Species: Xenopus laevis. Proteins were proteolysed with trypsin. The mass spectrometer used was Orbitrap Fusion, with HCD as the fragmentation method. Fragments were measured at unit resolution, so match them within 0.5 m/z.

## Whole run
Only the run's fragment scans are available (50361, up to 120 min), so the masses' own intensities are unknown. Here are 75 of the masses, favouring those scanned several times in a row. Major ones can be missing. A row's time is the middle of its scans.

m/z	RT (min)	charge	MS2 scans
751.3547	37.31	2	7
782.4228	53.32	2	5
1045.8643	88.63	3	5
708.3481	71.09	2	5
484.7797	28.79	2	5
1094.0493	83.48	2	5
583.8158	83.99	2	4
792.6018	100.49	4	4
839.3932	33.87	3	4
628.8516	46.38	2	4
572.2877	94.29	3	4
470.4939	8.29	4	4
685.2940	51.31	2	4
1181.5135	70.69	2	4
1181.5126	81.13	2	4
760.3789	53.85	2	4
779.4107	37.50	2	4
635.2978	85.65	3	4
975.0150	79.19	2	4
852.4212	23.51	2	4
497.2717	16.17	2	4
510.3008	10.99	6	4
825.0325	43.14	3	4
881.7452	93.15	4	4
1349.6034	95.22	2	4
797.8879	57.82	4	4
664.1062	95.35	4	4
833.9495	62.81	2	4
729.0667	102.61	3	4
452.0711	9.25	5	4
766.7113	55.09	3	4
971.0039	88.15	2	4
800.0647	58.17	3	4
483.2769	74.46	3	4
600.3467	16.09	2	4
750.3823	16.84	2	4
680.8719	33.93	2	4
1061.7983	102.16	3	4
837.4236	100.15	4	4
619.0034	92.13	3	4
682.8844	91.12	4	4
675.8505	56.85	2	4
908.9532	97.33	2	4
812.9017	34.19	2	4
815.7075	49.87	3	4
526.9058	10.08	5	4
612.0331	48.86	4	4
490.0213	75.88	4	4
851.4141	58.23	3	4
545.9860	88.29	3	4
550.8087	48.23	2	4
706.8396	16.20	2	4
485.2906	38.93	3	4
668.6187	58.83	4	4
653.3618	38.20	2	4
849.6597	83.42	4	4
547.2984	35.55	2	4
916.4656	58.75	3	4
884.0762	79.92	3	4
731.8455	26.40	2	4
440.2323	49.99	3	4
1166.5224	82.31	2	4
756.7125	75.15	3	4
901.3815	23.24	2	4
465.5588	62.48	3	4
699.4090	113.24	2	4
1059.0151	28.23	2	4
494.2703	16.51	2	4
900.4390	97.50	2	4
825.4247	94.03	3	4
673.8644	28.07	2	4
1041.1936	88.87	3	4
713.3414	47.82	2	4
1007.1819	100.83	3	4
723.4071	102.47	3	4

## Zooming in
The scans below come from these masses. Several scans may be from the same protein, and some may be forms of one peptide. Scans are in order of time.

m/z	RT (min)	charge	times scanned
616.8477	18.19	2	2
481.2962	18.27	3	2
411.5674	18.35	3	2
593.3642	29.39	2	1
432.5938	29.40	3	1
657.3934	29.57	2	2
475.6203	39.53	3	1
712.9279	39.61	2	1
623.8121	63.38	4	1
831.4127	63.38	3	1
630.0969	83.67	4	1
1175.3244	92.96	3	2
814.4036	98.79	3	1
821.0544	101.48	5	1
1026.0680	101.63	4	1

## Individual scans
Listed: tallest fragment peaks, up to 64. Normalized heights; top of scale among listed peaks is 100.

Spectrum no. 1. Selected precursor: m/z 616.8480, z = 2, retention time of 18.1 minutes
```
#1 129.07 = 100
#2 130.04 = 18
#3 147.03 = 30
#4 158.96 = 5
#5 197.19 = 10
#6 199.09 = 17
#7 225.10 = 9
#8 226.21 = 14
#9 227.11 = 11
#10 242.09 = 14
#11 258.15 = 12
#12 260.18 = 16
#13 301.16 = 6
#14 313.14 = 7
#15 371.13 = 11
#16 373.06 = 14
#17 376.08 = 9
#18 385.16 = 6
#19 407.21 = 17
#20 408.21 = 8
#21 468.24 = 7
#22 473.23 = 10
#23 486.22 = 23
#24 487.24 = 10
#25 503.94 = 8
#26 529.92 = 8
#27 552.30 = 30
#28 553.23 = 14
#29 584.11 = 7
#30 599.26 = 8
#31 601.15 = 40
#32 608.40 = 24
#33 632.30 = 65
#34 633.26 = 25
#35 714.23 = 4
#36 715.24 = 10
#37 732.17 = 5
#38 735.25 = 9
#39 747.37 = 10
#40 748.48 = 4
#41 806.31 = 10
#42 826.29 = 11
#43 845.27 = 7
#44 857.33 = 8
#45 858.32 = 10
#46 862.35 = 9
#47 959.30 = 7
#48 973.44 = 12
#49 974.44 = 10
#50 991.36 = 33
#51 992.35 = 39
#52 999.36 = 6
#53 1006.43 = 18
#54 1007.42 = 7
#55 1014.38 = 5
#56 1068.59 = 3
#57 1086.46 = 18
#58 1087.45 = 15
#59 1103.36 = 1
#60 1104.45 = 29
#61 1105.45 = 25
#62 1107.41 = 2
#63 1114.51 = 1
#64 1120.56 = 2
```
Leading candidate: KLEDDPKFLK
Confidence in the match: 0.99
From: Elongation factor 1-alpha, oocyte form (P17508) (or a close relative)
Ions assigned:
- y1 +K, 147.03
- y2 +L, 260.18
- y3 +F, 407.21
- y5 +PK, 632.30
- y6 +D, 747.37
- y7 +D, 862.35
- y8 +E, 991.36
- y9 +L, 1104.45
- b2 +KL, 242.09
- b3 +E, 371.13
- b4 +D, 486.22
- b5 +D, 601.15
- b5++, 301.16
- b7 +PK, 826.29
- b8 +F, 973.44
- b9 +L, 1086.46
- y1-H2O, 129.07
- y7-NH3, 845.27
- b2-NH3, 225.10
- b4-H2O, 468.24
- b5-NH3, 584.11
- b9-H2O, 1068.59
- b4 isotope, 487.24
- y5 isotope, 633.26
- y6 isotope, 748.48
- y9 isotope, 1105.45

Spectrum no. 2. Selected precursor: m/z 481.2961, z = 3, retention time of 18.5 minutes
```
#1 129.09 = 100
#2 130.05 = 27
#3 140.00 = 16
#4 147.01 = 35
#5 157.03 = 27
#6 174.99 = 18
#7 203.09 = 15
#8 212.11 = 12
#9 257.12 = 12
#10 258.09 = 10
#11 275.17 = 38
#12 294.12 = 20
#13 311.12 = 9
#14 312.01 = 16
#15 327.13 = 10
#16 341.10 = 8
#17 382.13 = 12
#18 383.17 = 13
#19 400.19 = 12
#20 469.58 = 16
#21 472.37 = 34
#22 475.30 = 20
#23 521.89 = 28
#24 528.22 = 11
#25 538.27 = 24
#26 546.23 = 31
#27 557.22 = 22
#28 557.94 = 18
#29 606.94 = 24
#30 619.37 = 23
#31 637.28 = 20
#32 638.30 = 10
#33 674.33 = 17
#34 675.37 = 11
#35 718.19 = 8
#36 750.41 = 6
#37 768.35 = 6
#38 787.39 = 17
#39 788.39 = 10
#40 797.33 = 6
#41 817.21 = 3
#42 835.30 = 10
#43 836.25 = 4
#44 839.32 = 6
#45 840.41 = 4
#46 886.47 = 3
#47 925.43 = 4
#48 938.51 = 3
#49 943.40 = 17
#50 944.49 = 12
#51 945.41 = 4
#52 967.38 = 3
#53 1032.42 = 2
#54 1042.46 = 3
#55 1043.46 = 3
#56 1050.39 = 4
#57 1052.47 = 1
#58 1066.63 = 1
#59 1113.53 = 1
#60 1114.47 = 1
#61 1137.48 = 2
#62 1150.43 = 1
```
Leading candidate: QTVAVGVIKGVDKK
Confidence in the match: 0.99
From: Elongation factor 1-alpha, oocyte form (P17508) (or a close relative)
Ions assigned:
- y1 +K, 147.01
- y2 +K, 275.17
- y5 +GVD, 546.23
- y6 +K, 674.33
- y7 +I, 787.39
- y8 +V, 886.47
- y9 +G, 943.40
- y9++, 472.37
- y10 +V, 1042.46
- y10++, 521.89
- y11 +A, 1113.53
- y11++, 557.22
- y12++ +V, 606.94
- b4, 400.19
- b8, 768.35
- b11 +KGV, 1052.47
- y1-H2O, 129.09
- y2-H2O, 257.12
- b2-H2O, 212.11
- b3-H2O, 311.12
- b3-NH3, 312.01
- b4-H2O, 382.13
- b4-NH3, 383.17
- b6-H2O, 538.27
- b7-H2O, 637.28
- b8-H2O, 750.41
- y5-H2O or a6, 528.22
- precursor-H2O+++, 475.30
- b7-H2O isotope, 638.30
- y7 isotope, 788.39
- y9 isotope, 944.49

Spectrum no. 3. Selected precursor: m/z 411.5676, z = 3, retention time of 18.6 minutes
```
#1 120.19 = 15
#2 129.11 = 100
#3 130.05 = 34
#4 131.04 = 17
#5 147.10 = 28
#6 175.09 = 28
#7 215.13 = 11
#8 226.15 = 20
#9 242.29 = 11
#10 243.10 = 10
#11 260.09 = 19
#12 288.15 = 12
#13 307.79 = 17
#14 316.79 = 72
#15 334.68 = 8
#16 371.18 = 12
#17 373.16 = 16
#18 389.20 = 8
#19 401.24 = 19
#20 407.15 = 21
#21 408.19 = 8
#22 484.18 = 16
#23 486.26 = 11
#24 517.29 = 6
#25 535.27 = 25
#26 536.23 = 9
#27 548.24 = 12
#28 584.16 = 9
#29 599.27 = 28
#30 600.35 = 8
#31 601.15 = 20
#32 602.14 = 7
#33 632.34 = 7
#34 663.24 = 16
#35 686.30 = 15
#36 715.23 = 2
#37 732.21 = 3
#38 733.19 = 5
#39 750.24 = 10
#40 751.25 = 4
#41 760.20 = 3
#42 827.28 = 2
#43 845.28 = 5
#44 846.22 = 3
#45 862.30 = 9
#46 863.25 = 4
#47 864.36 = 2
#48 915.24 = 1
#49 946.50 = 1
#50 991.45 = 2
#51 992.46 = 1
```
The same neutral mass as scan 1, at another charge and at about the same time. Shared peaks include scan 1's b4, b5, y1, y2, y3, y5, y7 and y8.
Leading candidate: KLEDDPKFLK
Confidence in the match: 0.99
From: Elongation factor 1-alpha, oocyte form (P17508) (or a close relative)
Ions assigned:
- y1 +K, 147.10
- y2 +L, 260.09
- y3 +F, 407.15
- y4 +K, 535.27
- y5 +P, 632.34
- y5++, 316.79
- y7 +DD, 862.30
- y7+++, 288.15
- y8 +E, 991.45
- b3 +KLE, 371.18
- b4 +D, 486.26
- b5 +D, 601.15
- y1-H2O, 129.11
- y3-H2O, 389.20
- y4-H2O, 517.29
- y7-NH3, 845.28
- b2 or y2-H2O, 242.29
- imm. F, 120.19
- y3 isotope, 408.19
- y4 isotope, 536.23
- b5 isotope, 602.14
- y7-NH3 isotope, 846.22
- y7 isotope, 863.25
- y8 isotope, 992.46

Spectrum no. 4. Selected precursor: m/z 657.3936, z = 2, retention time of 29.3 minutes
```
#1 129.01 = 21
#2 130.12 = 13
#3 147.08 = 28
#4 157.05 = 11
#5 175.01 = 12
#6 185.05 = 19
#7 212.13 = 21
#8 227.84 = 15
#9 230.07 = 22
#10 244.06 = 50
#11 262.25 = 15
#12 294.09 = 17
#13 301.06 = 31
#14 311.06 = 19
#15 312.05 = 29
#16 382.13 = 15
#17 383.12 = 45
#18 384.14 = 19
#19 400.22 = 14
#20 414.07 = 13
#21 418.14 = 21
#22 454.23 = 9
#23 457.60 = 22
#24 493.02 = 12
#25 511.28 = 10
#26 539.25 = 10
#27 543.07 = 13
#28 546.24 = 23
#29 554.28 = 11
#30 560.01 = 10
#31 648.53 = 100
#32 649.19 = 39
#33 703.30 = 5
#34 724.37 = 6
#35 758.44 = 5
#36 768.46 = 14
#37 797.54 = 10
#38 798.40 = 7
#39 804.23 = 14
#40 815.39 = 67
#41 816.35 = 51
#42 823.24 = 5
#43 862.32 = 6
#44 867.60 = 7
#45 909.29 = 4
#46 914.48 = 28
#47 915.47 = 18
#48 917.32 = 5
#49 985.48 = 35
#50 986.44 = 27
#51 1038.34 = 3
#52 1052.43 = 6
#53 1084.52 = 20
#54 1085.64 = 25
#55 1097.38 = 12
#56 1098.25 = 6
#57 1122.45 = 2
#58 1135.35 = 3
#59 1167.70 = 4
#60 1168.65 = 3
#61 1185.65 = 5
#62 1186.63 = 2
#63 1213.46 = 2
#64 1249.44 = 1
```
Relative to scan 2, the neutral mass is about 128.09 Da lighter. Recurring here: that scan's b4, b8, b11 and y1. Shifted by that mass: that scan's y5 to 418.14 (y4 here), y6 to 546.24 (y5 here), y8 to 758.44 (y7 here), y9 to 815.39 (y8 here), y10 to 914.48 (y9 here).
Leading candidate: QTVAVGVIKGVDK
Confidence in the match: 0.99
From: Elongation factor 1-alpha, oocyte form (P17508) (or a close relative)
Ions assigned:
- y1 +K, 147.08
- y4 +GVD, 418.14
- y5 +K, 546.24
- y7 +VI, 758.44
- y8 +G, 815.39
- y9 +V, 914.48
- y10 +A, 985.48
- y11 +V, 1084.52
- y12 +T, 1185.65
- b2 +QT, 230.07
- b4 +VA, 400.22
- b8, 768.46
- b11 +KGV, 1052.43
- y1-H2O, 129.01
- y2-H2O, 244.06
- b2-H2O, 212.13
- b3-H2O, 311.06
- b3-NH3, 312.05
- b4-H2O, 382.13
- b4-NH3, 383.12
- b6-NH3, 539.25
- a3, 301.06
- precursor-H2O++, 648.53
- precursor-NH3++, 649.19
- y9 isotope, 915.47
- y10 isotope, 986.44
- y12 isotope, 1186.63

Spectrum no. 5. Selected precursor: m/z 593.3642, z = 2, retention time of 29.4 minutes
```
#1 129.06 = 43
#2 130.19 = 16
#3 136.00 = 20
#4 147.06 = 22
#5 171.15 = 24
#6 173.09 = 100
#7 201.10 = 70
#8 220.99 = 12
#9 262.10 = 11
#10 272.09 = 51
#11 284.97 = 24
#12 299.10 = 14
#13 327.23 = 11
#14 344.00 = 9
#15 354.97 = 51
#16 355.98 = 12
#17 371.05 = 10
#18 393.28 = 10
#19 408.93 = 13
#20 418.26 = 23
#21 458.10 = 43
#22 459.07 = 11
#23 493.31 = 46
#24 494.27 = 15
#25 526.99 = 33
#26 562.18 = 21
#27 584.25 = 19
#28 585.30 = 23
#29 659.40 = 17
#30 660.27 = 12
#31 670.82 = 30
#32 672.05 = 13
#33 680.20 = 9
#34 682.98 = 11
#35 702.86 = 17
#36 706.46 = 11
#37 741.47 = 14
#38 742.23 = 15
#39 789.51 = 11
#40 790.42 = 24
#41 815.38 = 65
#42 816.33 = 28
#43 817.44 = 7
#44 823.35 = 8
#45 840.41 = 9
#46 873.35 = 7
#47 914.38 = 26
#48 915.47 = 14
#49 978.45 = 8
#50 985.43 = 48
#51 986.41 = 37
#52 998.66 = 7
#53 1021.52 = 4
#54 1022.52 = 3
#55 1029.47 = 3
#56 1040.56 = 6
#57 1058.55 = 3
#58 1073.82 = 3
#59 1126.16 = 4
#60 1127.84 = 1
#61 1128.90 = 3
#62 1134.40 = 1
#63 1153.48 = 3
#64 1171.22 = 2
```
Against scan 4, this peptide measures about 128.06 Da lighter. Recurring here: scan 4's y1, y4, y8, y9 and y10. Moved by the same mass: that scan's b4 to 272.09 (b3 here).
Leading candidate: TVAVGVIKGVDK
Confidence in the match: 0.99
From: Elongation factor 1-alpha, oocyte form (P17508) (or a close relative)
Ions assigned:
- y1 +K, 147.06
- y2 +D, 262.10
- y4 +GV, 418.26
- y6 +IK, 659.40
- y8 +GV, 815.38
- y9 +V, 914.38
- y9++, 458.10
- y10 +A, 985.43
- y10++, 493.31
- b2 +TV, 201.10
- b3 +A, 272.09
- b4 +V, 371.05
- y1-H2O, 129.06
- y7-NH3, 741.47
- b11-H2O, 1021.52
- a2, 173.09
- precursor-H2O++, 584.25
- y8 isotope, 816.33
- y9 isotope, 915.47
- y10 isotope, 986.41

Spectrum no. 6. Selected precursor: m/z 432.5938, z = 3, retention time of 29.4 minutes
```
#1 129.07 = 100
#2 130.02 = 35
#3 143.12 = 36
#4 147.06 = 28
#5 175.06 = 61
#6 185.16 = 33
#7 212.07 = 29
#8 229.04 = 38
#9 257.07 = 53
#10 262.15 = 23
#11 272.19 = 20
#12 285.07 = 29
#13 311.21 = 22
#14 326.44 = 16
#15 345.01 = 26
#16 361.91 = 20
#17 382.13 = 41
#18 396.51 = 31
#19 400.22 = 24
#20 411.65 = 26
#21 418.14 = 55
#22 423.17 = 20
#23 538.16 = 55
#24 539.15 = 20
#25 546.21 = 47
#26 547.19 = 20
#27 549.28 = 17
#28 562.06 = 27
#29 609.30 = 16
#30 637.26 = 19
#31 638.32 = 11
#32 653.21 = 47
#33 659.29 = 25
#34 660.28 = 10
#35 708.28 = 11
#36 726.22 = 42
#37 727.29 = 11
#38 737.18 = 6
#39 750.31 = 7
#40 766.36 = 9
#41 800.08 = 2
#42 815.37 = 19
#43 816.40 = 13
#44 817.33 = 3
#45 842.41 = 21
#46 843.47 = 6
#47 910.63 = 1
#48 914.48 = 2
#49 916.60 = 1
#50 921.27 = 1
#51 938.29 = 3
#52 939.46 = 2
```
Against scan 4, the neutral mass is about 18.01 Da lighter. The peaks in common include scan 4's y1, y4, y5, y8 and y9. Shifted by that mass: scan 4's b2 to 212.07, b4 to 382.13, b8 to 750.31.
Leading candidate: QT[-18.0106]VAVGVIKGVDK
Confidence in the match: 0.65
From: Elongation factor 1-alpha, oocyte form (P17508) (or a close relative), if the peptide is right
Ions assigned:
- y1 +K, 147.06
- y2 +D, 262.15
- y4 +GV, 418.14
- y5 +K, 546.21
- y6 +I, 659.29
- y8 +GV, 815.37
- y9 +V, 914.48
- b2 +QT[-18.0106], 212.07
- b3 +V, 311.21
- b4 +A, 382.13
- b6 +VG, 538.16
- b7 +V, 637.26
- b8 +I, 750.31
- y1-H2O, 129.07
- b6 isotope, 539.15
- y5 isotope, 547.19
- y6 isotope, 660.28
- y8 isotope, 816.40

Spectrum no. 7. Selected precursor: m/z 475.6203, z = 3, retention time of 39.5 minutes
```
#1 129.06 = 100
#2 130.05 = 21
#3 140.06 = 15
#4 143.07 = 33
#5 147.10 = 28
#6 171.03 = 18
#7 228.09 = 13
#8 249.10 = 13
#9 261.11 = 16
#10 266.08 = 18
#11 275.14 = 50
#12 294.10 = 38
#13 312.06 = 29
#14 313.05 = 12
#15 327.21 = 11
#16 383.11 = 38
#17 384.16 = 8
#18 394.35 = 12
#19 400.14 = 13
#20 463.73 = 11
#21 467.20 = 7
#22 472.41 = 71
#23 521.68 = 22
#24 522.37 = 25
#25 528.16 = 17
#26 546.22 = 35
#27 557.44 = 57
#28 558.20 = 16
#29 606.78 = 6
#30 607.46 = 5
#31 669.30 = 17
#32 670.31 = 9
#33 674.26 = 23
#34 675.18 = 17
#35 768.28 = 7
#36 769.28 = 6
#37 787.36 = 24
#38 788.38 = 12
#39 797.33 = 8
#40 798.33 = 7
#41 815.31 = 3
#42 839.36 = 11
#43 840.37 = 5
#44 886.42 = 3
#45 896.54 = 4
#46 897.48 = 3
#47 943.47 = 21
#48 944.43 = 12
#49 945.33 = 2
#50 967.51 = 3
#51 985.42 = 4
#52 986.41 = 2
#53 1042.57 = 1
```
Against scan 2, the neutral mass is about 17.03 Da lighter. Recurring here: scan 2's y7, y8, y9, y9++, y10, y10++, y11++ and y12++. Moved by the same mass: that scan's b4 to 383.11.
Leading candidate: [-17.0265]-QTVAVGVIKGVDKK
Confidence in the match: 0.99
From: Elongation factor 1-alpha, oocyte form (P17508) (or a close relative)
Ions assigned:
- y1 +K, 147.10
- y2 +K, 275.14
- y5 +GVD, 546.22
- y6 +K, 674.26
- y7 +I, 787.36
- y7++, 394.35
- y8 +V, 886.42
- y9 +G, 943.47
- y9++, 472.41
- y10 +V, 1042.57
- y10++, 521.68
- y11++ +A, 557.44
- y12++ +V, 606.78
- b3 +[-17.0265]-QTV, 312.06
- b4 +A, 383.11
- y1-H2O, 129.06
- y5-H2O, 528.16
- b3-H2O, 294.10
- y9-NH3++ or y9-H2O++, 463.73
- b4 isotope, 384.16
- y7 isotope, 788.38
- y9 isotope, 944.43

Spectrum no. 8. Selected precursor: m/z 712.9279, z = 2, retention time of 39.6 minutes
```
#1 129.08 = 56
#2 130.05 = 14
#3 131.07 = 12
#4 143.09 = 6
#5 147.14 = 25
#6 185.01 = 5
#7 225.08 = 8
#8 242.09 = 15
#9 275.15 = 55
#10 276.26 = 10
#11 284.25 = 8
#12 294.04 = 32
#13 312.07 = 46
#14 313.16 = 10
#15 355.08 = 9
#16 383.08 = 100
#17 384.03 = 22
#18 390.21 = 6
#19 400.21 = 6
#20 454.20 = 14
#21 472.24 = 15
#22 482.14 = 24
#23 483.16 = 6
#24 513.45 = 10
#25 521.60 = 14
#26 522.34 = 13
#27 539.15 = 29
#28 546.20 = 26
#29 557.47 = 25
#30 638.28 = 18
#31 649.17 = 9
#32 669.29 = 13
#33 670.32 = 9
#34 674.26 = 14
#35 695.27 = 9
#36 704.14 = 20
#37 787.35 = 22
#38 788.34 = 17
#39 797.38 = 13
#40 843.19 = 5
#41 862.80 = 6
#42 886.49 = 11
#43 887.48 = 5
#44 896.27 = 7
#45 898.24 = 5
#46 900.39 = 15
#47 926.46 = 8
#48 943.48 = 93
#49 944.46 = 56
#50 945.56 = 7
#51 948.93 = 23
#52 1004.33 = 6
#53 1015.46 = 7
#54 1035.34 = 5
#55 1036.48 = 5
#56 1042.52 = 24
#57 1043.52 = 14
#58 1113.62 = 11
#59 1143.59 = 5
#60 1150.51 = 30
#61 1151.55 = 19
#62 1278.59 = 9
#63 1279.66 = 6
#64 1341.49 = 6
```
Same neutral mass as scan 7, in a different charge state and at about the same time. The peaks in common include that scan's y2, y5, y6, y7, y8, y9, y10 and y11++.
Leading candidate: [-17.0265]-QTVAVGVIKGVDKK
Confidence in the match: 0.99
From: Elongation factor 1-alpha, oocyte form (P17508) (or a close relative)
Ions assigned:
- y1 +K, 147.14
- y2 +K, 275.15
- y3 +D, 390.21
- y5 +GV, 546.20
- y6 +K, 674.26
- y7 +I, 787.35
- y8 +V, 886.49
- y9 +G, 943.48
- y10 +V, 1042.52
- y11 +A, 1113.62
- y11++, 557.47
- b3 +[-17.0265]-QTV, 312.07
- b4 +A, 383.08
- b5 +V, 482.14
- b6 +G, 539.15
- b7 +V, 638.28
- b12, 1150.51
- b13 +K, 1278.59
- y1-H2O, 129.08
- y9-NH3, 926.46
- b3-H2O, 294.04
- a2, 185.01
- a4, 355.08
- a5, 454.20
- y9++ or y4-NH3, 472.24
- precursor-H2O++, 704.14
- b4 isotope, 384.03
- b5 isotope, 483.16
- y8 isotope, 887.48
- y9 isotope, 944.46
- y10 isotope, 1043.52
- b12 isotope, 1151.55
- b13 isotope, 1279.66

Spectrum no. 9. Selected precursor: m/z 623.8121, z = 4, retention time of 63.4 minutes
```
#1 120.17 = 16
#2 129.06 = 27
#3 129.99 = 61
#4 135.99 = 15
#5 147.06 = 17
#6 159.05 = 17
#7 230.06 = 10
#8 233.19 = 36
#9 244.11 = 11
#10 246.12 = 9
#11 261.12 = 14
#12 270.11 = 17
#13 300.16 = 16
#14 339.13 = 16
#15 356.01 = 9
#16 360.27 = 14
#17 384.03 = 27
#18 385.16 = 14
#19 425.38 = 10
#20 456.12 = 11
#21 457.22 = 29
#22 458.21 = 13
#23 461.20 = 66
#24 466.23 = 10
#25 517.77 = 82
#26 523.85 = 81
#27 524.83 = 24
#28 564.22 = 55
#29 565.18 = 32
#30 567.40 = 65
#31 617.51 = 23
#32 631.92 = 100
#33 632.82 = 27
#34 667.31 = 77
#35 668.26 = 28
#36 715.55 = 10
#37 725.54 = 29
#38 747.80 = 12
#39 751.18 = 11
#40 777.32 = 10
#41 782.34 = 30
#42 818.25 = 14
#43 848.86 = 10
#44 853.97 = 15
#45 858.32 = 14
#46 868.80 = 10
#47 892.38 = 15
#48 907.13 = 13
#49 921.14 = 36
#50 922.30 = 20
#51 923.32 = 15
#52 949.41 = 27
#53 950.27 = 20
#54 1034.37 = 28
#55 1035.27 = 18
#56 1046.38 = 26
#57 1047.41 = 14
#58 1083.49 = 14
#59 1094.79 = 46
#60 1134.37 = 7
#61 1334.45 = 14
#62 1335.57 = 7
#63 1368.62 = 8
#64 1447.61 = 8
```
Leading candidate: SVEMHHEALVEALPGDNVGFNVK
Confidence in the match: 0.99
From: Elongation factor 1-alpha, oocyte form (P17508)
Ions assigned:
- y1 +K, 147.06
- y2 +V, 246.12
- y3 +N, 360.27
- y5 +GF, 564.22
- y7 +NV, 777.32
- y8 +D, 892.38
- y9 +G, 949.41
- y10 +P, 1046.38
- y10++, 523.85
- b8++, 461.20
- b9 +L, 1034.37
- b9++, 517.77
- b10++ +V, 567.40
- b11++ +E, 631.92
- b12++ +A, 667.31
- b16++, 858.32
- y1-H2O, 129.06
- y1-NH3, 129.99
- a2, 159.05
- y9 isotope, 950.27
- b9 isotope, 1035.27
- y10 isotope, 1047.41

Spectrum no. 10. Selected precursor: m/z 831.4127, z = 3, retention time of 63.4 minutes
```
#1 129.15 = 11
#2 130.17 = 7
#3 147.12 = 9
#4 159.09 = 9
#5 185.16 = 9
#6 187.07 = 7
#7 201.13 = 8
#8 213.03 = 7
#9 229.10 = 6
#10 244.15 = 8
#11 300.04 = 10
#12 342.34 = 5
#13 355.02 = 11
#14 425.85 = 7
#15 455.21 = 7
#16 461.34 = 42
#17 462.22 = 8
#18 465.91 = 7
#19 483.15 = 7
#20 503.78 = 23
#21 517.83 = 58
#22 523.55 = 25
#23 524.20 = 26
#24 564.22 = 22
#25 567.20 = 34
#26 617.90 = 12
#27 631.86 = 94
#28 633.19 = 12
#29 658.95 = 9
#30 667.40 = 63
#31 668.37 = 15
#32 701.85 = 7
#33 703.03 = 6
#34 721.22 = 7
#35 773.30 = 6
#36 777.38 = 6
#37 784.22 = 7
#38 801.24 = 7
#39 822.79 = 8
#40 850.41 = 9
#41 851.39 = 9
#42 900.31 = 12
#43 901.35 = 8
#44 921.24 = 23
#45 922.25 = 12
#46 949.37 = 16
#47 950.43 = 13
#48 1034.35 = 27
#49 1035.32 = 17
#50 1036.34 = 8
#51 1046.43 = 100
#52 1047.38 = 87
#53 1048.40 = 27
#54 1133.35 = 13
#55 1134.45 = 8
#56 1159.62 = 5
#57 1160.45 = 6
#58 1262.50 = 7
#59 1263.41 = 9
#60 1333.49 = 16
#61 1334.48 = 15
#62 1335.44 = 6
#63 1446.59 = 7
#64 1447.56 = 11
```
The same neutral mass as scan 9, in a different charge state and at about the same time. Shared peaks include that scan's b10++, b11++, b12++, y1, y5, y9, y10 and y10++.
Leading candidate: SVEMHHEALVEALPGDNVGFNVK
Confidence in the match: 0.99
From: Elongation factor 1-alpha, oocyte form (P17508)
Ions assigned:
- y1 +K, 147.12
- y5, 564.22
- y9, 949.37
- y10 +P, 1046.43
- y10++, 524.20
- y11 +L, 1159.62
- b2 +SV, 187.07
- b6, 721.22
- b8 +EA, 921.24
- b8++, 461.34
- b9 +L, 1034.35
- b9++, 517.83
- b10 +V, 1133.35
- b10++, 567.20
- b11 +E, 1262.50
- b11++, 631.86
- b12 +A, 1333.49
- b12++, 667.40
- b13 +L, 1446.59
- b15++ +PG, 801.24
- y2-NH3, 229.10
- a2, 159.09
- b8 isotope, 922.25
- b9 isotope, 1035.32
- b10 isotope, 1134.45
- b12 isotope, 1334.48

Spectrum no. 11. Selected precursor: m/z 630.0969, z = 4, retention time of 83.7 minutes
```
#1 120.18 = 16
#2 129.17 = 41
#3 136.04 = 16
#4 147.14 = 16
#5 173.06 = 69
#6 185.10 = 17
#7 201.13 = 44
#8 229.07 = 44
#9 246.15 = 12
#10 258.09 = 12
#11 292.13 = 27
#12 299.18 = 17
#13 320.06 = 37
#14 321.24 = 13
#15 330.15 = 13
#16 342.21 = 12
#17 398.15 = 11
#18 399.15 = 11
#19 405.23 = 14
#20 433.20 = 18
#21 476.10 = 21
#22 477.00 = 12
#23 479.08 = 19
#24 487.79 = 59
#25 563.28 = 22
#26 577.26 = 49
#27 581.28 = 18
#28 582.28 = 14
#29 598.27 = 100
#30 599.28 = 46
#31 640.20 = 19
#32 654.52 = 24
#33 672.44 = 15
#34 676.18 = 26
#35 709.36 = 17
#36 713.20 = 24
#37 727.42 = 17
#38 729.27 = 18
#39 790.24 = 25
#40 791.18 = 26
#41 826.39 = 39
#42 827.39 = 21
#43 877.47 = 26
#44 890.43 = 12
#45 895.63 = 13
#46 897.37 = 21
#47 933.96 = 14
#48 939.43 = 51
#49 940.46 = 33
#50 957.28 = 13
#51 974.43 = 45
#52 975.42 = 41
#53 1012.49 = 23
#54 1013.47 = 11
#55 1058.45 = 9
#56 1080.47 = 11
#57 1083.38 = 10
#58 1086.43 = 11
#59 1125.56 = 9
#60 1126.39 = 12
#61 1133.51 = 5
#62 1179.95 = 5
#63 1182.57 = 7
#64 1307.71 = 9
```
Leading candidate: VETGVLKPGMIVTFAPSNVTTEVK
Confidence in the match: 0.99
From: Elongation factor 1-alpha, oocyte form (P17508) (or a close relative)
Ions assigned:
- y1 +K, 147.14
- y2 +V, 246.15
- y4 +TE, 476.10
- y5 +T, 577.26
- y7 +NV, 790.24
- y8 +S, 877.47
- y9 +P, 974.43
- y9++, 487.79
- b2 +VE, 229.07
- b3 +T, 330.15
- b7, 727.42
- b10 +PGM, 1012.49
- b11 +I, 1125.56
- b11++, 563.28
- b6-H2O, 581.28
- b7-H2O, 709.36
- b13-H2O, 1307.71
- b13-H2O++, 654.52
- a2, 201.13
- b10 isotope, 1013.47

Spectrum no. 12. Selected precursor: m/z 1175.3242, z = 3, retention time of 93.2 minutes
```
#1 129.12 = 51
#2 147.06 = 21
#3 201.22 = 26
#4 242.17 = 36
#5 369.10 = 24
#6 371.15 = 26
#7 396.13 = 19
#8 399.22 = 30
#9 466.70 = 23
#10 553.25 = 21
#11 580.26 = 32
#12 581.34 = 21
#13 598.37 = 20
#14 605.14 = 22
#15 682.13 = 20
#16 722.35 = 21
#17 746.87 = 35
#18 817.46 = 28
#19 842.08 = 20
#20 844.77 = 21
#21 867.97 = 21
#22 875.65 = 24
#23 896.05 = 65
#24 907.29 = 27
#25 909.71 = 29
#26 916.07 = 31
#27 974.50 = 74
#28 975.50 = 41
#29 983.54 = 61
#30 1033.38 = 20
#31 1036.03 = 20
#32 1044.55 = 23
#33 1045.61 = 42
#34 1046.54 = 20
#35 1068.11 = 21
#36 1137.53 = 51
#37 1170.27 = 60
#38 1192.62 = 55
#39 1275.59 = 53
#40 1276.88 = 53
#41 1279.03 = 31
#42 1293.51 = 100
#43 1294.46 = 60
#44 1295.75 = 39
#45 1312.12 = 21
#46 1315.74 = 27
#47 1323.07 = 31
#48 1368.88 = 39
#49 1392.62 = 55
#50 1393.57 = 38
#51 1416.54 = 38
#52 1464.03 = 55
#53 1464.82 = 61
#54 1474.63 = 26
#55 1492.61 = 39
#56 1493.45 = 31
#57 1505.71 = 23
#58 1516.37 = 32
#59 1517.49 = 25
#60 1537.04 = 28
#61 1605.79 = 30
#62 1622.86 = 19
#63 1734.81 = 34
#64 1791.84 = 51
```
Leading candidate: IGGIGTVPVGRVETGVLKPGMIVTFAPSNVTTEVK
Confidence in the match: 0.90
From: Elongation factor 1-alpha, oocyte form (P17508) (or a close relative)
Ions assigned:
- y1 +K, 147.06
- y7++, 396.13
- y9 +PS, 974.50
- y10 +A, 1045.61
- y11 +F, 1192.62
- y12 +T, 1293.51
- y13 +V, 1392.62
- y14 +I, 1505.71
- y17++ +PGM, 896.05
- y28++, 1464.03
- y34+++, 1137.53
- b7, 598.37
- b16, 1492.61
- b16++, 746.87
- b17 +L, 1605.79
- b18++ +K, 867.97
- b19++ +P, 916.07
- b26++, 1275.59
- b30+++, 983.54
- y1-H2O, 129.12
- b7-H2O, 580.26
- b19-H2O++ or b19-NH3++, 907.29
- b27-NH3++ or b27-H2O++, 1315.74
- b30++ or b16-H2O, 1474.63
- y9 isotope, 975.50
- y10 isotope, 1046.54
- y12 isotope, 1294.46
- y13 isotope, 1393.57
- b16 isotope, 1493.45

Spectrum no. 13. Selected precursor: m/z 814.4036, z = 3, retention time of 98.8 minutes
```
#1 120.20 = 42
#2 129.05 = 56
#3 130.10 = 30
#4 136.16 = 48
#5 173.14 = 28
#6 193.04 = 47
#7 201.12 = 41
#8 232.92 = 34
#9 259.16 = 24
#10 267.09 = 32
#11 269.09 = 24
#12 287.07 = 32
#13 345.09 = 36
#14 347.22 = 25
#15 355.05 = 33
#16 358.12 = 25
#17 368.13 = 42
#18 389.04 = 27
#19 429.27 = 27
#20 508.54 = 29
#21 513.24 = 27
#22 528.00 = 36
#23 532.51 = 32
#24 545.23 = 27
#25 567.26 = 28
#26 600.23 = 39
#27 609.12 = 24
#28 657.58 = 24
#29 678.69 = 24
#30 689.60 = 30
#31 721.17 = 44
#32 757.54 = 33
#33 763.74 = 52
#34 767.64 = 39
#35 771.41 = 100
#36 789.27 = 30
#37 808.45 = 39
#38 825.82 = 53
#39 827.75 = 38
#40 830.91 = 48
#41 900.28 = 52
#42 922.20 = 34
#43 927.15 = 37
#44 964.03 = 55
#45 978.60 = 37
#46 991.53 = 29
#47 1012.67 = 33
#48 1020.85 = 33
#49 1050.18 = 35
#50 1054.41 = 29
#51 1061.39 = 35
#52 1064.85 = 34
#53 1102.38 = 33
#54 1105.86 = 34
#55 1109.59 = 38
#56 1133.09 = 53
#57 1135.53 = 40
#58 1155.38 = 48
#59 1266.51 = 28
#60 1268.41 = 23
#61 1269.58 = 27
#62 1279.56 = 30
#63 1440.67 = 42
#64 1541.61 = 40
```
Leading candidate: GYFFGASAVTGDLTDNHDLISLK
Confidence in the match: 0.99
From: Uncharacterized protein LOC734646 isoform X1 (lman2l.L, A0A8J1MJI0)
Ions assigned:
- y3 +SLK, 347.22
- y9, 1054.41
- y10 +T, 1155.38
- y13 +GDL, 1440.67
- y13++, 721.17
- y14 +T, 1541.61
- y14++, 771.41
- y17+++ +SAV, 600.23
- y19++ +GA, 964.03
- b3 +GYF, 368.13
- b19++, 991.53
- y1-H2O, 129.05
- a2, 193.04
- b9 or y17++, 900.28
- y11 or b13-H2O, 1268.41
- precursor-H2O+++, 808.45
- imm. F, 120.20
- imm. Y, 136.16

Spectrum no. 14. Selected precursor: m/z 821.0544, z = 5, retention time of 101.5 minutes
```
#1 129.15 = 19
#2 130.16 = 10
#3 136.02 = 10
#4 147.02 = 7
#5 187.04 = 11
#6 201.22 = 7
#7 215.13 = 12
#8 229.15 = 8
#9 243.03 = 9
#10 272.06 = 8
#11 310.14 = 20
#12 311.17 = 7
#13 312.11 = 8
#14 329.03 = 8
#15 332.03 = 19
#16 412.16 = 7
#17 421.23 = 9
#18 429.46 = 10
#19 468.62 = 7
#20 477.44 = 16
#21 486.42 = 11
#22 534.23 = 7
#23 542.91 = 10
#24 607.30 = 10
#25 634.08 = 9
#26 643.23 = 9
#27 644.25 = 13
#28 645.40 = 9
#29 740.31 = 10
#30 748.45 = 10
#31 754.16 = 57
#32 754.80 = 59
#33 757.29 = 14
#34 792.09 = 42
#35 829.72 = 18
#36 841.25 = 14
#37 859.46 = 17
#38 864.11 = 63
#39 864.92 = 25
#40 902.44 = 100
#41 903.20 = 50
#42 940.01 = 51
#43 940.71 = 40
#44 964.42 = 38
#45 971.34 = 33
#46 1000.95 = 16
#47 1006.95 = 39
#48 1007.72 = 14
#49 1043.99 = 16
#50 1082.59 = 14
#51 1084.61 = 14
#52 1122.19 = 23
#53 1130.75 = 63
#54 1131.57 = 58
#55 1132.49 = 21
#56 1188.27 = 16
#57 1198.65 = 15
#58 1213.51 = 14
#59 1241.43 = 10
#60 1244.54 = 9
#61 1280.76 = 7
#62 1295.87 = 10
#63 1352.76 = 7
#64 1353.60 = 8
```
Leading candidate: KEGNASGITLLEALDCIIPPQRPTNKPLRLPLQDVYK
Confidence in the match: 0.99
From: Elongation factor 1-alpha, oocyte form (P17508)
Ions assigned:
- y1 +K, 147.02
- y2 +Y, 310.14
- y10, 1244.54
- y19++, 1130.75
- y19+++, 754.16
- y20+++ +I, 792.09
- y21+++ +I, 829.72
- y22+++ +C, 864.11
- y23++ +D, 1352.76
- y23+++, 902.44
- y24+++ +L, 940.01
- y26+++ +EA, 1006.95
- b4++, 215.13
- b7 +ASG, 644.25
- b8 +I, 757.29
- b10 +TL, 971.34
- b10++, 486.42
- b11 +L, 1084.61
- b11++, 542.91
- b12 +E, 1213.51
- b12++, 607.30
- b4-NH3, 412.16
- b8-NH3, 740.31
- b9-NH3, 841.25
- b21++ or y18++, 1082.59
- imm. Y, 136.02

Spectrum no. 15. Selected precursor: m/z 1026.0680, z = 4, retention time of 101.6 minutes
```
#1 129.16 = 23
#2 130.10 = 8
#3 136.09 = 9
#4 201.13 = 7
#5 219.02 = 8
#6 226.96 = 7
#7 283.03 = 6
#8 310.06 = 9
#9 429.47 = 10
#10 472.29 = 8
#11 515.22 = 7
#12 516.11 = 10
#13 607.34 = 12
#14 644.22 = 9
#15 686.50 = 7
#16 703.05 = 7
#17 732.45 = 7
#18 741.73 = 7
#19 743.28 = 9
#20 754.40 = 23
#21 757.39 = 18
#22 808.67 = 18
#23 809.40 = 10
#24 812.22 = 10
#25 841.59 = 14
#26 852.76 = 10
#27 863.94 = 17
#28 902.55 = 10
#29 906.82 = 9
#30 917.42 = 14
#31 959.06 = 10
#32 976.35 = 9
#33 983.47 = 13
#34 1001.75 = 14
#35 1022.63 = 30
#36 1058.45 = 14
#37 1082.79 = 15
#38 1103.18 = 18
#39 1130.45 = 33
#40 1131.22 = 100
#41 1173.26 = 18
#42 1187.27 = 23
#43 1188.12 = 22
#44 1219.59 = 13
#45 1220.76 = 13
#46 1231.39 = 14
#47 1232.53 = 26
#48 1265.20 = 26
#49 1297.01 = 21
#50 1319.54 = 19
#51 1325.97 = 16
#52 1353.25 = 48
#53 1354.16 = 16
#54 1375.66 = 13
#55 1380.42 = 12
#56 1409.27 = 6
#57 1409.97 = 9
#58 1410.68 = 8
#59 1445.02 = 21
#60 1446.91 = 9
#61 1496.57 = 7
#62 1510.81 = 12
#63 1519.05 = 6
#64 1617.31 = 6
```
Same neutral mass as scan 14, in a different charge state and at about the same time. The peaks in common include that scan's b8, b12++, y2, y19++, y19+++, y22+++, y23++ and y23+++.
Leading candidate: KEGNASGITLLEALDCIIPPQRPTNKPLRLPLQDVYK
Confidence in the match: 0.90
From: Elongation factor 1-alpha, oocyte form (P17508)
Ions assigned:
- y2 +YK, 310.06
- y19++, 1130.45
- y19+++, 754.40
- y20++ +I, 1187.27
- y22+++ +CI, 863.94
- y23++ +D, 1353.25
- y23+++, 902.55
- y24++ +L, 1409.27
- y25++ +A, 1445.02
- b7, 644.22
- b8 +I, 757.39
- b12++, 607.34
- b16++, 808.67
- b21++, 1082.79
- y1-H2O, 129.16
- a5, 472.29
- imm. Y, 136.09

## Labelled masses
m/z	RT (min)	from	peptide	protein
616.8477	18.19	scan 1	KLEDDPKFLK	Elongation factor 1-alpha, oocyte form (P17508) (or a close relative)
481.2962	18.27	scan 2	QTVAVGVIKGVDKK	Elongation factor 1-alpha, oocyte form (P17508) (or a close relative)
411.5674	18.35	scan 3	KLEDDPKFLK	Elongation factor 1-alpha, oocyte form (P17508) (or a close relative)
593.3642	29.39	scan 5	TVAVGVIKGVDK	Elongation factor 1-alpha, oocyte form (P17508) (or a close relative)
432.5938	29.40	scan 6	QT[-18.0106]VAVGVIKGVDK (uncertain)	Elongation factor 1-alpha, oocyte form (P17508) (or a close relative), if the peptide is right
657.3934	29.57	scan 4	QTVAVGVIKGVDK	Elongation factor 1-alpha, oocyte form (P17508) (or a close relative)
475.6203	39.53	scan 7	[-17.0265]-QTVAVGVIKGVDKK	Elongation factor 1-alpha, oocyte form (P17508) (or a close relative)
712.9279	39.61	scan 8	[-17.0265]-QTVAVGVIKGVDKK	Elongation factor 1-alpha, oocyte form (P17508) (or a close relative)
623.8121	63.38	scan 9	SVEMHHEALVEALPGDNVGFNVK	Elongation factor 1-alpha, oocyte form (P17508)
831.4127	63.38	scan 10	SVEMHHEALVEALPGDNVGFNVK	Elongation factor 1-alpha, oocyte form (P17508)
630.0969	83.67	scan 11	VETGVLKPGMIVTFAPSNVTTEVK	Elongation factor 1-alpha, oocyte form (P17508) (or a close relative)
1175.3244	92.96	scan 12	IGGIGTVPVGRVETGVLKPGMIVTFAPSNVTTEVK	Elongation factor 1-alpha, oocyte form (P17508) (or a close relative)
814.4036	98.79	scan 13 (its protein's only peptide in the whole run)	GYFFGASAVTGDLTDNHDLISLK	lman2l.L (rests on one peptide)
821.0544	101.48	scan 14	KEGNASGITLLEALDCIIPPQRPTNKPLRLPLQDVYK	Elongation factor 1-alpha, oocyte form (P17508)
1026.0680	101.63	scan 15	KEGNASGITLLEALDCIIPPQRPTNKPLRLPLQDVYK	Elongation factor 1-alpha, oocyte form (P17508)

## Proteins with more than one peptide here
- Scans 1, 2, 3, 4, 5, 7, 8, 9, 10, 11, 12, 14 and 15: 8 peptides of Elongation factor 1-alpha, oocyte form (P17508). These scans cover residues 219-313, 386-395 and 431-444 of its 461 residues. 6 of the peptides could also come from a close relative. Scan 6 may belong here too.